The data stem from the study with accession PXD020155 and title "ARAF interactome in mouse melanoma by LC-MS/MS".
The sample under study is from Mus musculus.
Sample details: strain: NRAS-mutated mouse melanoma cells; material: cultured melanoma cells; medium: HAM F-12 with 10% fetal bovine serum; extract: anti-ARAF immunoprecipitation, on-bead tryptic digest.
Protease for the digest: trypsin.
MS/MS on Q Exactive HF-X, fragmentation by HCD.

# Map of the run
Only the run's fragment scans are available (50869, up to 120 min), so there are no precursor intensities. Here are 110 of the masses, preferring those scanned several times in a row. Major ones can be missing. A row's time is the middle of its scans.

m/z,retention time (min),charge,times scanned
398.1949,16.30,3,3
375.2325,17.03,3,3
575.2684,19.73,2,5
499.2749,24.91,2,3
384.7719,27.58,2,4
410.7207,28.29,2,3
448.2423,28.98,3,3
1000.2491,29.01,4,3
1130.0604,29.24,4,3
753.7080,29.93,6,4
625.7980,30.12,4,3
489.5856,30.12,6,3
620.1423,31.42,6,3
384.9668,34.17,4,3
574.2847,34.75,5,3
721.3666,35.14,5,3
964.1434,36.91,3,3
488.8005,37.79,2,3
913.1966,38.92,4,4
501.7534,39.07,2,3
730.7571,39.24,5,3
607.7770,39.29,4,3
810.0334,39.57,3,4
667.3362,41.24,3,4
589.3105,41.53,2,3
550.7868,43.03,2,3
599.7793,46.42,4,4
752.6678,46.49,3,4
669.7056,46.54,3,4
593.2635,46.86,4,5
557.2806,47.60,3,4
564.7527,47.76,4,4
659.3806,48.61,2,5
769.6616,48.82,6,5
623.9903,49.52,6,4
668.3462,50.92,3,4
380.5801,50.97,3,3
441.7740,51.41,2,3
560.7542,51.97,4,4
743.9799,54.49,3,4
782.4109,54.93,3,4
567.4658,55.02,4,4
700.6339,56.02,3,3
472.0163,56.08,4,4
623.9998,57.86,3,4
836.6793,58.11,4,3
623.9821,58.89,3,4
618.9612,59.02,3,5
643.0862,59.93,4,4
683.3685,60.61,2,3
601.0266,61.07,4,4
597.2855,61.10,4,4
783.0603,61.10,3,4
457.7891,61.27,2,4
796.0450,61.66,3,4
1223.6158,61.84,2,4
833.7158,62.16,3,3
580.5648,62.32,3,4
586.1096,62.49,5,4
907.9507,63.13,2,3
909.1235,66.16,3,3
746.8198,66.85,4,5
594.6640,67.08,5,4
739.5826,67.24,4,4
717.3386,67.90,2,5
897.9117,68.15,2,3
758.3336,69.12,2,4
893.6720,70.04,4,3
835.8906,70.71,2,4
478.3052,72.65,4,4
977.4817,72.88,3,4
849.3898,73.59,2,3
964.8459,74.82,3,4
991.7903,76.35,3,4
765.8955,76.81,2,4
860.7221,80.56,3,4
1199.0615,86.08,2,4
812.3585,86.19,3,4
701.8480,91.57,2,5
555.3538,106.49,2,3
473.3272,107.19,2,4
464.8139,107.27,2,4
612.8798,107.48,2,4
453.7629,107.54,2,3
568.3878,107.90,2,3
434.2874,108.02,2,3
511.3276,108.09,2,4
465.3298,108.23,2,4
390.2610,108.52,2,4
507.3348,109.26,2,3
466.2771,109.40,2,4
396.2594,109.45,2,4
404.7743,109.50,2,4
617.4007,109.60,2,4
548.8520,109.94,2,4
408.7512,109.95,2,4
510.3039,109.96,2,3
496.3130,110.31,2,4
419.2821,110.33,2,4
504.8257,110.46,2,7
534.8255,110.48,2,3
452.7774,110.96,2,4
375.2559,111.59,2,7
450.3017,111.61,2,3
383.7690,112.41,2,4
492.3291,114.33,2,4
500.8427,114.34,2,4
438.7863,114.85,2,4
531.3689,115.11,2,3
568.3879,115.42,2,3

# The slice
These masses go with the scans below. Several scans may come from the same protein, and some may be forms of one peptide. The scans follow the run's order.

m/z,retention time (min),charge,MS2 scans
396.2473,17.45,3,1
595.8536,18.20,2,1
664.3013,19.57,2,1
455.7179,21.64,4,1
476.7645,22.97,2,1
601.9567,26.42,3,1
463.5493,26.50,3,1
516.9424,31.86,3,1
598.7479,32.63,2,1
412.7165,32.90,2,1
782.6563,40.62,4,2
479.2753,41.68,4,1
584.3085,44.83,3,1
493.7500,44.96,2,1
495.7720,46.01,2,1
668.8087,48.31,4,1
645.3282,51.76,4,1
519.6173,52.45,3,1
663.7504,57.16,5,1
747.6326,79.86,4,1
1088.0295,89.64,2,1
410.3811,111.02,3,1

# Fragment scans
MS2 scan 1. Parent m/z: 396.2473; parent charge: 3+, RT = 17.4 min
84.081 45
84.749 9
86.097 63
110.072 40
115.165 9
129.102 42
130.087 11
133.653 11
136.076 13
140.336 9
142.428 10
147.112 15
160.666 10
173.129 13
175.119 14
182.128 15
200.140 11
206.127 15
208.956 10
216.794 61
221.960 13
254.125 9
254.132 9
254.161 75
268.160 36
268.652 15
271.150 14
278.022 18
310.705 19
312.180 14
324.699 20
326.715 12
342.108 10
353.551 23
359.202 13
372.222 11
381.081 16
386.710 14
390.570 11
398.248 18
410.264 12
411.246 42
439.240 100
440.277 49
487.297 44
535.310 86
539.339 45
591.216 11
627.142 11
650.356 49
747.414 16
Explained peaks:
147.112	y1
440.277	y3
539.339	y4
326.715	y5++
398.248	b4
535.310	b5
268.160	b5++
324.699	b6++
129.102	y1-H2O
130.087	y1-NH3
390.570	parent-NH3+++
84.081	K-NH3 immonium
86.097	L/I immonium
110.072	H immonium
Match: ARLGHLVHRK, probability 99%
Source protein: Large ribosomal subunit protein eL8 (Rpl7a, P12970)

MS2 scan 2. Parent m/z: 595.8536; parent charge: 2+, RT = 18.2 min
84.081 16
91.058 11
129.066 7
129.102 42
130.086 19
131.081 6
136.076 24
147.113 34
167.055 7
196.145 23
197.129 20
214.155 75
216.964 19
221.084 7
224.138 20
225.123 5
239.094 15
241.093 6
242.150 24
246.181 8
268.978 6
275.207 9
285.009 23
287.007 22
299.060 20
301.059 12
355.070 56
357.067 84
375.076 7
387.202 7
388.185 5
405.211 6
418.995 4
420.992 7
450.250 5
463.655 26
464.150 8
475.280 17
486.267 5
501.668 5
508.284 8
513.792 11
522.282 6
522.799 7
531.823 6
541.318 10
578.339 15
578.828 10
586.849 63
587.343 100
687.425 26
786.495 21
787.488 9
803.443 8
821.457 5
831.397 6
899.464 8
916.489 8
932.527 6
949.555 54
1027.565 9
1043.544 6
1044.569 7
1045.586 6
Explained peaks:
147.113	y1
275.207	y2
687.425	y6
786.495	y7
949.555	y8
475.280	y8++
531.823	y9++
242.150	b2
405.211	b3
916.489	b8
522.799	b9++
129.102	y1-H2O
130.086	y1-NH3
932.527	y8-NH3
224.138	b2-H2O
225.123	b2-NH3
387.202	b3-H2O
388.185	b3-NH3
486.267	b4-H2O
899.464	b8-NH3
1027.565	b9-NH3
513.792	b9-H2O++
214.155	a2
586.849	parent-H2O++
587.343	parent-NH3++
84.081	K-NH3 immonium
136.076	Y immonium
Match: QIYVGRAQKK, probability 99%
Source protein: Polyadenylate-binding protein 1 (Pabpc1, P29341)

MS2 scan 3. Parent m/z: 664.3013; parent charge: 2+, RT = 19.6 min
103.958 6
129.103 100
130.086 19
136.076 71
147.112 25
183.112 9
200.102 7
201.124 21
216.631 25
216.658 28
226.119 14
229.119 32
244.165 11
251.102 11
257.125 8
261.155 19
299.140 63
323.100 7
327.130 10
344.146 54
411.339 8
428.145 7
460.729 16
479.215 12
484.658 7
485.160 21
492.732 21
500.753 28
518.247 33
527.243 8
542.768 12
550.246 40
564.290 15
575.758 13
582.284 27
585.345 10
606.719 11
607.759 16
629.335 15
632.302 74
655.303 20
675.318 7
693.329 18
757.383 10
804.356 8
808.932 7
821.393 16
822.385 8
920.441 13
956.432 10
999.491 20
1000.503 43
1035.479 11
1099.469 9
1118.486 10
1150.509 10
Explained peaks:
147.112	y1
261.155	y2
564.290	y4
693.329	y5
821.393	y6
492.732	y7++
1099.469	y8
550.246	y8++
607.759	y9++
229.119	b2
344.146	b3
129.103	y1-H2O
130.086	y1-NH3
629.335	y5-CH4SO
675.318	y5-H2O
804.356	y6-NH3
460.729	y7-CH4SO++
1035.479	y8-CH4SO
518.247	y8-CH4SO++
1150.509	y9-CH4SO
575.758	y9-CH4SO++
201.124	a2
632.302	parent-CH4SO++
655.303	parent-H2O++
136.076	Y immonium
Match: LDDYQERM(+15.99)NK, probability 99%
Source protein: Caprin-1 (Caprin1, Q60865)

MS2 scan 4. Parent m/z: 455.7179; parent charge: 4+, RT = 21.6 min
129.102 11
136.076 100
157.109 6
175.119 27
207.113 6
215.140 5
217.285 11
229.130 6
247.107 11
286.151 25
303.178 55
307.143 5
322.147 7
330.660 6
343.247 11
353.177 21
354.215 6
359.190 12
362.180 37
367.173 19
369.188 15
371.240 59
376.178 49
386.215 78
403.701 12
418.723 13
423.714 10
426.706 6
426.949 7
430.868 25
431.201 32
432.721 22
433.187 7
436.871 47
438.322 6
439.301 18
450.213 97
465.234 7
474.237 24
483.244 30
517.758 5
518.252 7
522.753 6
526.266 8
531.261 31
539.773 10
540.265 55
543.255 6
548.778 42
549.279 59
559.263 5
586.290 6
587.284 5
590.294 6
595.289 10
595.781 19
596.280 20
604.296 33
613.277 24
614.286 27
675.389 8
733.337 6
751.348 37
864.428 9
Explained peaks:
175.119	y1
303.178	y2
450.213	y3
613.277	y4
307.143	y4++
543.255	b4
614.286	b5
751.348	b6
376.178	b6++
864.428	b7
432.721	b7++
483.244	b8++
540.265	b9++
604.296	b10++
157.109	y1-H2O
286.151	y2-NH3
386.215	y3-CH4SO
433.187	y3-NH3
549.279	y4-CH4SO
596.280	b5-H2O
733.337	b6-H2O
367.173	b6-H2O++
423.714	b7-H2O++
474.237	b8-H2O++
531.261	b9-H2O++
595.289	b10-H2O++
595.781	b10-NH3++
215.140	int. LT
136.076	Y immonium
Match: EERQAHLTNQYM(+15.99)QR, probability 99%
Source protein: Polyadenylate-binding protein 1 (Pabpc1, P29341)

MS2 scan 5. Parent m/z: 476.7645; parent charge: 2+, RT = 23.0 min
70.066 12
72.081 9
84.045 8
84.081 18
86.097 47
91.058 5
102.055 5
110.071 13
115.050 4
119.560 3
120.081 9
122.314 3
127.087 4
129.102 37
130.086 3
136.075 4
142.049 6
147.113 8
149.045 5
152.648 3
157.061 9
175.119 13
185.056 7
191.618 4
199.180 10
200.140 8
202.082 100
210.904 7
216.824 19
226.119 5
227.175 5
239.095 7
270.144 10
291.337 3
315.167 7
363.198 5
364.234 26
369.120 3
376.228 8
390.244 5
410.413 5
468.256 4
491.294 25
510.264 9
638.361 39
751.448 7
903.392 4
Explained peaks:
147.113	y1
390.244	y3
491.294	y4
638.361	y5
751.448	y6
376.228	y6++
202.082	b2
315.167	b3
129.102	y1-H2O
130.086	y1-NH3
185.056	b2-NH3
468.256	parent-NH3++
84.081	K-NH3 immonium
86.097	L/I immonium
120.081	F immonium
Match: SNIFTSRK, probability 75% / SNLFTSRK, probability 20%
Source protein: Arf-GAP with GTPase, ANK repeat and PH domain-containing protein 3 (Agap3, Q8VHH5) (or a close relative)

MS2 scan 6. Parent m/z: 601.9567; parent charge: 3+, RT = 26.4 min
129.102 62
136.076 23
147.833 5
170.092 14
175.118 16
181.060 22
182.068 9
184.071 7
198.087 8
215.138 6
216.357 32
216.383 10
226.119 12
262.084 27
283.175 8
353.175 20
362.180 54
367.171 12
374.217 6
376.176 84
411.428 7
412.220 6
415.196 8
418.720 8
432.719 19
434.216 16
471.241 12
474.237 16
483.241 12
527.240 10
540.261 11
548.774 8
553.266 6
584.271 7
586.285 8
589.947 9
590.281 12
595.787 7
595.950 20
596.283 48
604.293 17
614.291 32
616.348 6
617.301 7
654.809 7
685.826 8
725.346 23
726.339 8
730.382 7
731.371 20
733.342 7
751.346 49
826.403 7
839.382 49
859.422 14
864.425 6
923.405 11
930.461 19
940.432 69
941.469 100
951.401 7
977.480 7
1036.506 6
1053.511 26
Against scan 4, the neutral mass is about 15.99 Da lighter. Shared peaks include that scan's b6, b6++, b7, b7++, b8++, b9++, b10++ and y1. Moved by the same mass: scan 4's y3 to 434.216.
Explained peaks:
175.118	y1
434.216	y3
725.346	y5
839.382	y6
940.432	y7
1053.511	y8
595.787	y9++
415.196	b3
614.291	b5
751.346	b6
376.176	b6++
864.425	b7
432.719	b7++
483.241	b8++
540.261	b9++
604.293	b10++
685.826	b11++
923.405	y7-NH3
733.342	b6-H2O
367.171	b6-H2O++
474.237	b8-H2O++
595.950	parent-H2O+++
596.283	parent-NH3+++
215.138	int. LT
136.076	Y immonium
Match: EERQAHLTNQYMQR, probability 99%
Source protein: Polyadenylate-binding protein 1 (Pabpc1, P29341)

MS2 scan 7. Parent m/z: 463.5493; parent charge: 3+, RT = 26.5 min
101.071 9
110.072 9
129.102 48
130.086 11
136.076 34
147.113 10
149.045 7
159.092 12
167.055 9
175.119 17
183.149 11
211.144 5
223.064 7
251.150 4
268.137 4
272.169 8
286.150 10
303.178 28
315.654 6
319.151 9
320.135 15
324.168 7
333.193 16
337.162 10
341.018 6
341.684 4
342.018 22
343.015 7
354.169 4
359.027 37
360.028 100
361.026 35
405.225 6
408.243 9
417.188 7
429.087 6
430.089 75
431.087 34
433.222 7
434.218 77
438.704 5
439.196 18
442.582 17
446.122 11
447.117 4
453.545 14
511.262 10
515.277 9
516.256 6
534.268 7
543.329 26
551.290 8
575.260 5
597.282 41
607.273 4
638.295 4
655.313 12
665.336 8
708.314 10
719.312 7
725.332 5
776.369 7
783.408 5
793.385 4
Relative to scan 4, the neutral mass is about 431.22 Da lighter. Shared peaks include scan 4's y1 and y2. Shifted by that mass: that scan's b6 to 320.135 (b3 here), b7 to 433.222 (b4 here).
Explained peaks:
175.119	y1
303.178	y2
320.135	b3
433.222	b4
534.268	b5
776.369	b7
286.150	y2-NH3
516.256	b5-H2O
315.654	b6-H2O++
405.225	a4
101.071	Q immonium
110.072	H immonium
136.076	Y immonium
Match: (-17.03)-QAHLTNQYM(+15.99)QR, probability 90%
Source protein: Polyadenylate-binding protein 1 (Pabpc1, P29341)

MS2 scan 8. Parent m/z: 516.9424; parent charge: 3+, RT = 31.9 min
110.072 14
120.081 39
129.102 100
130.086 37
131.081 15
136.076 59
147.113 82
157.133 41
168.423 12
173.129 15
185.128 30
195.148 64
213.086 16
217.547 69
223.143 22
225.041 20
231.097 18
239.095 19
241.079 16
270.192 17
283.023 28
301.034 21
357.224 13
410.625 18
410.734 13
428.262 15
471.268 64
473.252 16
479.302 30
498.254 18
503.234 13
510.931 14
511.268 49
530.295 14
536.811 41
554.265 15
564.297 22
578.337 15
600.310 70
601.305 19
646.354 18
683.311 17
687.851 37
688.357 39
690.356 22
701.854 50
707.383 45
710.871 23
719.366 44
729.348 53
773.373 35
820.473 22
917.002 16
Explained peaks:
147.113	y1
578.337	y4
707.383	y5
820.473	y6
410.734	y6++
270.192	b2
357.224	b3
471.268	b4
600.310	b5
729.348	b6
564.297	b9++
701.854	b11++
129.102	y1-H2O
130.086	y1-NH3
690.356	y5-NH3
687.851	y11-H2O++
688.357	y11-NH3++
510.931	parent-H2O+++
511.268	parent-NH3+++
120.081	F immonium
Match: RLSNEELERFQK, probability 99%
Source protein: Isoleucine--tRNA ligase, cytoplasmic (Iars1, Q8BU30)

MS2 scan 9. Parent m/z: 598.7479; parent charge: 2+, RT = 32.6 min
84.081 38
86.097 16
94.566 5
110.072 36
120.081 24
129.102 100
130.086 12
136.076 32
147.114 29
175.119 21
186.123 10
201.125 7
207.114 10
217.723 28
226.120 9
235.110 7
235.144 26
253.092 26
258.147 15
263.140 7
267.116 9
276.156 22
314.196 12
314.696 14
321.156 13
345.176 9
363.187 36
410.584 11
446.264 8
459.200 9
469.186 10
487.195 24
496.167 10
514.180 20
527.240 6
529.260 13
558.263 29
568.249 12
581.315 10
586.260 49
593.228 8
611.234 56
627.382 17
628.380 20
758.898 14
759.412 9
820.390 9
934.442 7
Explained peaks:
147.114	y1
276.156	y2
363.187	y3
253.092	b2
129.102	y1-H2O
130.086	y1-NH3
258.147	y2-H2O
345.176	y3-H2O
84.081	K-NH3 immonium
110.072	H immonium
136.076	Y immonium
Match: DHPYM(+15.99)SSSEK, probability 65% / other, probability 35%
Source protein: Sodium-dependent phosphate transport protein 1 (Slc17a1, Q61983), if the peptide is right

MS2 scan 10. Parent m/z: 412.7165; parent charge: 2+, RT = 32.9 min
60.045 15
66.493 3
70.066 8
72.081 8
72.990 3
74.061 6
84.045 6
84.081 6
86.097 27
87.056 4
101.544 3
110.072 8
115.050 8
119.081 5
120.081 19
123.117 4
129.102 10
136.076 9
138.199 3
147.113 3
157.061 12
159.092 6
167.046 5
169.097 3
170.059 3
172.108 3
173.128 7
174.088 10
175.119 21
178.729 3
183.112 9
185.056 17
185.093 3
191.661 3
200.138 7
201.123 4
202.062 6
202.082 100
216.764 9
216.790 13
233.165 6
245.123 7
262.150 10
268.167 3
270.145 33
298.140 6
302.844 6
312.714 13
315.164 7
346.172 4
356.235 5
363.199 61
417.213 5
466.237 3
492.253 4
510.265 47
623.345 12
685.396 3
Explained peaks:
175.119	y1
262.150	y2
363.199	y3
510.265	y4
623.345	y5
202.082	b2
315.164	b3
245.123	y2-NH3
346.172	y3-NH3
492.253	y4-H2O
185.056	b2-NH3
298.140	b3-NH3
60.045	a1
174.088	a2
74.061	T immonium
86.097	L/I immonium
87.056	N immonium
120.081	F immonium
Match: SNIFTSR, probability 75% / SNLFTSR, probability 20%
Source protein: Arf-GAP with GTPase, ANK repeat and PH domain-containing protein 3 (Agap3, Q8VHH5) (or a close relative)

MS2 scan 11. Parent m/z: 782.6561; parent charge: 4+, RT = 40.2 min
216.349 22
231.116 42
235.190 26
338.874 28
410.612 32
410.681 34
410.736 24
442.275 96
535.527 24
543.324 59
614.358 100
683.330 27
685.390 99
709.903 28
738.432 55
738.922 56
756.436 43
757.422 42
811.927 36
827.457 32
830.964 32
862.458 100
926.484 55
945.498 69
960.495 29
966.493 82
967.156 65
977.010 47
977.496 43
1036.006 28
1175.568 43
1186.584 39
Explained peaks:
442.275	y4
543.324	y5
614.358	y6
685.390	y7
756.436	y8
827.457	y9
709.903	y15++
738.432	y16++
811.927	y17++
862.458	y18++
926.484	y19++
977.010	y20++
966.493	y29+++
231.116	b2
1175.568	b11
1186.584	b23++
1036.006	b19-NH3++
Match: VMSTQRVANTSTQTM(+15.99)GPR(+28.03)PAAAAAAATPAVR, probability 35% / other, probability 65%
Source protein: Polyadenylate-binding protein 1 (Pabpc1, P29341), if the peptide is right

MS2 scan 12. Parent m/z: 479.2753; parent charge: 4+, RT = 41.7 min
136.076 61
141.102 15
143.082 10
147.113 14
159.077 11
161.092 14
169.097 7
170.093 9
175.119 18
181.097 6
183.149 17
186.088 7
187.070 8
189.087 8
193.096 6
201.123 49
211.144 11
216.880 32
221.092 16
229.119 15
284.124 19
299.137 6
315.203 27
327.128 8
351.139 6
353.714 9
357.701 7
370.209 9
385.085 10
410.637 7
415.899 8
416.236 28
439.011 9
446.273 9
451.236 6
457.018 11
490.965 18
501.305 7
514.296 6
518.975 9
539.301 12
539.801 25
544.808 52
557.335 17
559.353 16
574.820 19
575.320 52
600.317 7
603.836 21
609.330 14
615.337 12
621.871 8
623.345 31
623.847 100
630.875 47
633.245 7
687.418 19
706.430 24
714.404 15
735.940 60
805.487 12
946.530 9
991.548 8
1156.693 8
Explained peaks:
147.113	y1
315.203	y3
514.296	y6
557.335	y11++
630.875	y12++
687.418	y13++
735.940	y14++
490.965	y14+++
229.119	b2
621.871	y12-H2O++
201.123	a2
Match: VEGGTPLFTLRKTGAAPAK, probability 99%
Source protein: Dihydrolipoyllysine-residue succinyltransferase component of 2-oxoglutarate dehydrogenase complex, mitochondrial (Dlst, Q9D2G2)

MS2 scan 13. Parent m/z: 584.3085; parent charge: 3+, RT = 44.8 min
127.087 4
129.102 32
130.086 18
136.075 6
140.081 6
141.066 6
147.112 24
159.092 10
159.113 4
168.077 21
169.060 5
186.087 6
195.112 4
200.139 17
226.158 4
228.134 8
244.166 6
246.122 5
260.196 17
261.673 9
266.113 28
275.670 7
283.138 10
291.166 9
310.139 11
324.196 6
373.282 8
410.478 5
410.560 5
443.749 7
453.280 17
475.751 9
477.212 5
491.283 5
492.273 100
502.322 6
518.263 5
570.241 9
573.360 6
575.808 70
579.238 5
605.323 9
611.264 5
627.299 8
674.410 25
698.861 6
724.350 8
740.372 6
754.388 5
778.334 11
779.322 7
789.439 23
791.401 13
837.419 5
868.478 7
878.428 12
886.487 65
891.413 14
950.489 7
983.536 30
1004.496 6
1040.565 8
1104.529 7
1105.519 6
Explained peaks:
147.112	y1
291.166	y3
491.283	y5
605.323	y6
791.401	y7
878.428	y8
1104.529	y10
228.134	b2
453.280	b4
275.670	b5++
324.196	b6++
129.102	y1-H2O
130.086	y1-NH3
200.139	a2
159.092	W immonium
Match: NLKPPPPESWNTVSGK, probability 99%
Source protein: OTU domain-containing protein 4 (Otud4, B2RRE7)

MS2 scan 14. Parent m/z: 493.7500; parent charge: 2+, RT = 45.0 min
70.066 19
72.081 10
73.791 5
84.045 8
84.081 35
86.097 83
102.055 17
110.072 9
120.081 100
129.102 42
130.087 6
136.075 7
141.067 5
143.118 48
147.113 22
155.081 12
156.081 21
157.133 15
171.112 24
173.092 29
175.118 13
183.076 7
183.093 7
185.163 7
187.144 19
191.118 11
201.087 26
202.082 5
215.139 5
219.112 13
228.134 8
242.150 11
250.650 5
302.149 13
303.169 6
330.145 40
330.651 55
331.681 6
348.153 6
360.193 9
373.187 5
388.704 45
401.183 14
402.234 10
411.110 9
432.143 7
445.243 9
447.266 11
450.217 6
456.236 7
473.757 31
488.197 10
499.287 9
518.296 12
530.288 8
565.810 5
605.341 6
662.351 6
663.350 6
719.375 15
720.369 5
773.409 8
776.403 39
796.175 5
Explained peaks: nothing assigned
Match: no confident match

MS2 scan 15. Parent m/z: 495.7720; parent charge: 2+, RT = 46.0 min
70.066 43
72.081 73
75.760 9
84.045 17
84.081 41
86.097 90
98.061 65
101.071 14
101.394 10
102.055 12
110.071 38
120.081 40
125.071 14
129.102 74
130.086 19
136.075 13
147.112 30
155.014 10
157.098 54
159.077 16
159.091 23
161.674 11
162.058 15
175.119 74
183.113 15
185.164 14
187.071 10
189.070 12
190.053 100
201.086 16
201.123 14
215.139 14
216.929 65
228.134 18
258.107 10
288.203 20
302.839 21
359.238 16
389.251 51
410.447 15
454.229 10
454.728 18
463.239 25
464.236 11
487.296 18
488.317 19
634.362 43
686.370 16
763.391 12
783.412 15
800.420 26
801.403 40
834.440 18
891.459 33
Explained peaks:
175.119	y1
288.203	y2
359.238	y3
487.296	y4
634.362	y5
763.391	y6
834.440	y7
891.459	y8
157.098	b2
228.134	b3
129.102	a2
258.107	int. GAE
72.081	V immonium
84.045	E-H2O immonium
86.097	L/I immonium
101.071	Q immonium
102.055	E immonium
120.081	F immonium
Match: VGAEFQALR, probability 99%
Source protein: E3 ubiquitin-protein ligase TRIM7 (Trim7, Q923T7)

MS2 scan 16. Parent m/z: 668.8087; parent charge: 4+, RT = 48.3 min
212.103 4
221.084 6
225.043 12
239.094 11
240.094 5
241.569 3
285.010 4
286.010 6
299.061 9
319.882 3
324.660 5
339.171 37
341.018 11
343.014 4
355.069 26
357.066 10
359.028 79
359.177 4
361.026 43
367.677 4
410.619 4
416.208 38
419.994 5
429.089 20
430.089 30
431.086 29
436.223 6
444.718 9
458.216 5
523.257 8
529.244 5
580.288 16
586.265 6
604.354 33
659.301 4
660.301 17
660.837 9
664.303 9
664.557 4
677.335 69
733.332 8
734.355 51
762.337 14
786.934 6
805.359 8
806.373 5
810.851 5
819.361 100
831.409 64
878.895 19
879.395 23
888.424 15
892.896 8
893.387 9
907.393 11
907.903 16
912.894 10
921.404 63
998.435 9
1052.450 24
Explained peaks:
436.223	y3
523.257	y4
580.288	y5
677.335	y6
339.171	y6++
734.355	y7
367.677	y7++
831.409	y8
416.208	y8++
888.424	y9
444.718	y9++
529.244	b6
733.332	b8
1052.450	b11
762.337	b17++
819.361	b18++
892.896	b19++
921.404	b20++
998.435	b22++
660.301	y6-NH3
810.851	b18-NH3++
912.894	b20-NH3++
664.303	parent-H2O++++
664.557	parent-NH3++++
212.103	int. GPG
Match: SGRGGNFGFGDSRGGGGNFGPGPGSNFR, probability 90%
Source protein: Heterogeneous nuclear ribonucleoproteins A2/B1 (Hnrnpa2b1, O88569)

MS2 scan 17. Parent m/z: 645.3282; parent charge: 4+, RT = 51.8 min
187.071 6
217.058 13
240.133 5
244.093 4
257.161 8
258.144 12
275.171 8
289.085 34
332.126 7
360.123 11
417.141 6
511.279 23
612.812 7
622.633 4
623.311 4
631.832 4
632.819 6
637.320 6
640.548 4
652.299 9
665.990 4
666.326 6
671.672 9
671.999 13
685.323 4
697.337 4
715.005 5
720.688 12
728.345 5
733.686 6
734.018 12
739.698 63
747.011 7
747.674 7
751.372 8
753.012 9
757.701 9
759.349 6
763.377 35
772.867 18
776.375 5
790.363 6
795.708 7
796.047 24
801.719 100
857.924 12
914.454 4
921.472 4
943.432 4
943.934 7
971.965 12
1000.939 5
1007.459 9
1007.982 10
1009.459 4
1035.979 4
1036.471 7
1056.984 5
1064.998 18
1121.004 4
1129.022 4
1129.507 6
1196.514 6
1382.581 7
Explained peaks:
772.867	y14++
857.924	y16++
914.454	y17++
652.299	b6
751.372	b7
921.472	b9
Match: HSLGQEVIGIGGSQDESEVPVRER, probability 60% / other, probability 40%
Source protein: 182 kDa tankyrase-1-binding protein (Tnks1bp1, P58871), if the peptide is right

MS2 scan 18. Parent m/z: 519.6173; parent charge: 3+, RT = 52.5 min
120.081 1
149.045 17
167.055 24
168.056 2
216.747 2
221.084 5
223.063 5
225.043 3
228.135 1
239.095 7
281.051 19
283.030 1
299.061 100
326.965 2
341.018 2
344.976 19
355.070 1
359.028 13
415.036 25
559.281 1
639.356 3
Explained peaks:
559.281	y10++
228.135	b2
Match: LNLVDLAGSERQNK, probability 60% / other, probability 40%
Source protein: Kinesin-like protein KIF3C (Kif3c, O35066), if the peptide is right

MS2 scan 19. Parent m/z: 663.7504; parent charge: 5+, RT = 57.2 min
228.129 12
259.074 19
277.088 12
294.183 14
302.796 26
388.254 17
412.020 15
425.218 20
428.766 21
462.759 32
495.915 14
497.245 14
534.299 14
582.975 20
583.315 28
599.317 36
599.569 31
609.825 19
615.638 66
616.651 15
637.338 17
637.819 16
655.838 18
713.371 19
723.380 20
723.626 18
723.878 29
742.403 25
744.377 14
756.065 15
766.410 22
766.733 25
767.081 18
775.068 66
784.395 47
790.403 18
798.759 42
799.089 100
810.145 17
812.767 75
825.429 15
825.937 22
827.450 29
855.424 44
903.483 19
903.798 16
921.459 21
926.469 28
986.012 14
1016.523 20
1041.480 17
Explained peaks: nothing assigned
Match: no reliable match

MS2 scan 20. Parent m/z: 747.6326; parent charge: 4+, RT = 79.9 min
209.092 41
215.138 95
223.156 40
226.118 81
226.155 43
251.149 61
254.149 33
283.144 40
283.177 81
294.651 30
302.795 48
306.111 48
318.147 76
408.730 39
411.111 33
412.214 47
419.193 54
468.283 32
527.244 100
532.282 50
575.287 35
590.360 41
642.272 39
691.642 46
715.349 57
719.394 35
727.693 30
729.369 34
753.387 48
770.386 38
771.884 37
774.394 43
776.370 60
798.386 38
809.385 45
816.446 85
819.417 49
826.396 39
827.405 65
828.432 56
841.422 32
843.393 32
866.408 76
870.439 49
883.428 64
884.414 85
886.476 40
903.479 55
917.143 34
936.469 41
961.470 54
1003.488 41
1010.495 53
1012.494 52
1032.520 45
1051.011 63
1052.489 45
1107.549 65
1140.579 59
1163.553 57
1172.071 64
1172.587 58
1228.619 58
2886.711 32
Explained peaks:
590.360	y5
719.394	y6
816.446	y7
408.730	y7++
903.479	y8
1032.520	y9
715.349	y12++
771.884	y13++
828.432	y14++
936.469	y16++
1051.011	y18++
1107.549	y19++
1172.071	y20++
1228.619	y21++
819.417	y21+++
215.138	b2
419.193	b4
532.282	b5
774.394	b7
886.476	y8-NH3
1163.553	y20-NH3++
254.149	b3-H2O
306.111	int. TGM(+15.99)
318.147	int. GM(+15.99)L
Match: ITGM(+15.99)LLEIDNSELLHM(+15.99)LESPESLRSK, probability 99%
Source protein: Polyadenylate-binding protein 1 (Pabpc1, P29341)

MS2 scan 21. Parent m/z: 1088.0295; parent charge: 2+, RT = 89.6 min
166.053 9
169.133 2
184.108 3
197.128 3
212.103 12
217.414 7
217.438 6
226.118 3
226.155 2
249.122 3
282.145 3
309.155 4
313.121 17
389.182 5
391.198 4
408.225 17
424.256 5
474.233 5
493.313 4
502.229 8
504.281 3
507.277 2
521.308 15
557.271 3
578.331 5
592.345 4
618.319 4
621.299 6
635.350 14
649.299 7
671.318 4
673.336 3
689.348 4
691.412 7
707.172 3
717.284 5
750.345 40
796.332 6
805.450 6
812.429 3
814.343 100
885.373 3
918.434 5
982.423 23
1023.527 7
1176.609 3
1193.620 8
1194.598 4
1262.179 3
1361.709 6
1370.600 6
Explained peaks:
166.053	y1
313.121	y2
717.284	y6
814.343	y7
885.373	y8
982.423	y9
1370.600	y12
578.331	b6
691.412	b7
805.450	b8
1193.620	b11
1361.709	b13
249.122	y2-CH4SO
750.345	y7-CH4SO
796.332	y7-H2O
918.434	y9-CH4SO
1176.609	b11-NH3
169.133	int. VP-CO
184.108	int. PN-CO
197.128	int. VP
212.103	int. PN
226.118	int. QP
282.145	int. PPS
309.155	int. PNP
389.182	int. PYQ
424.256	int. NPVI
502.229	int. PPSGY
521.308	int. PNPVI
557.271	int. PYQPA
635.350	int. PNPVIN
Match: AVPNPVINPYQPAPPSGYFM(+15.99), probability 90%
Source protein: Polyadenylate-binding protein 1 (Pabpc1, P29341)

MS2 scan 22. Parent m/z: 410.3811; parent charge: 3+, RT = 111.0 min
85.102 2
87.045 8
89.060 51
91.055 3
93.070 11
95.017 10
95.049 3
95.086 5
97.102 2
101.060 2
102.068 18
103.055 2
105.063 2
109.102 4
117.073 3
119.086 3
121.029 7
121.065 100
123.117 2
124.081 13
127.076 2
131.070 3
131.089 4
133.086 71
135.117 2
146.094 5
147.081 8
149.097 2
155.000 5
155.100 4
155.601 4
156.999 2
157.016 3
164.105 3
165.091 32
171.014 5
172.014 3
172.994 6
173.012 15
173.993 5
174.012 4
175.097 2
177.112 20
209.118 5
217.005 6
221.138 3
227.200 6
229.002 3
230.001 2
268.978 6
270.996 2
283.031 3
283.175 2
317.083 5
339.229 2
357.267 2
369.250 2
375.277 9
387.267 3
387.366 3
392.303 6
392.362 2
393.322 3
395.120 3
Explained peaks: nothing assigned
Match: unidentified

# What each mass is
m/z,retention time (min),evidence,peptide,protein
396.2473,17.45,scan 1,ARLGHLVHRK,Rpl7a
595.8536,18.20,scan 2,QIYVGRAQKK,Pabpc1
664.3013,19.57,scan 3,LDDYQERM(+15.99)NK,Caprin1
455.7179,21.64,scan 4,EERQAHLTNQYM(+15.99)QR,Pabpc1
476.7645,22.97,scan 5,SNIFTSRK (I or L uncertain),Agap3 (or a close relative)
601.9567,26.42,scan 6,EERQAHLTNQYMQR,Pabpc1
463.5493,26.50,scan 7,(-17.03)-QAHLTNQYM(+15.99)QR,Pabpc1
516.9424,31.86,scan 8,RLSNEELERFQK,Iars1
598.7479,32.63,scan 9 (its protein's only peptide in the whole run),DHPYM(+15.99)SSSEK (uncertain),"Slc17a1, if the peptide is right (rests on one peptide)"
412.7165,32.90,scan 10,SNIFTSR (I or L uncertain),Agap3 (or a close relative)
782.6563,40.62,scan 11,VMSTQRVANTSTQTM(+15.99)GPR(+28.03)PAAAAAAATPAVR (only a guess),"Pabpc1, if the peptide is right"
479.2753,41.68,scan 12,VEGGTPLFTLRKTGAAPAK,Dlst
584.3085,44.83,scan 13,NLKPPPPESWNTVSGK,Otud4
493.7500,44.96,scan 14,unknown,-
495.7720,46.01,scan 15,VGAEFQALR,Trim7
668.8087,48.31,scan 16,SGRGGNFGFGDSRGGGGNFGPGPGSNFR,Hnrnpa2b1
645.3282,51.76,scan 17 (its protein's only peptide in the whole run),HSLGQEVIGIGGSQDESEVPVRER (uncertain),"Tnks1bp1, if the peptide is right (rests on one peptide)"
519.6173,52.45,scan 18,LNLVDLAGSERQNK (uncertain),"Kif3c, if the peptide is right"
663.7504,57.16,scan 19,unknown,-
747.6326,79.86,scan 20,ITGM(+15.99)LLEIDNSELLHM(+15.99)LESPESLRSK,Pabpc1
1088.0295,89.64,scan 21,AVPNPVINPYQPAPPSGYFM(+15.99),Pabpc1
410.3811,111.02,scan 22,unknown,-

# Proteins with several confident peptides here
- Scans 2, 4, 6, 7, 20 and 21: 5 peptides of Polyadenylate-binding protein 1 (Pabpc1, P29341). These scans cover residues 260-269, 372-385, 391-410 and 581-606 of its 636 residues. Scan 11 may belong here too.
- Scans 5 and 10: 2 peptides of Arf-GAP with GTPase, ANK repeat and PH domain-containing protein 3 (Agap3, Q8VHH5). These scans cover residues 371-378 of its 910 residues. Each could also come from a close relative.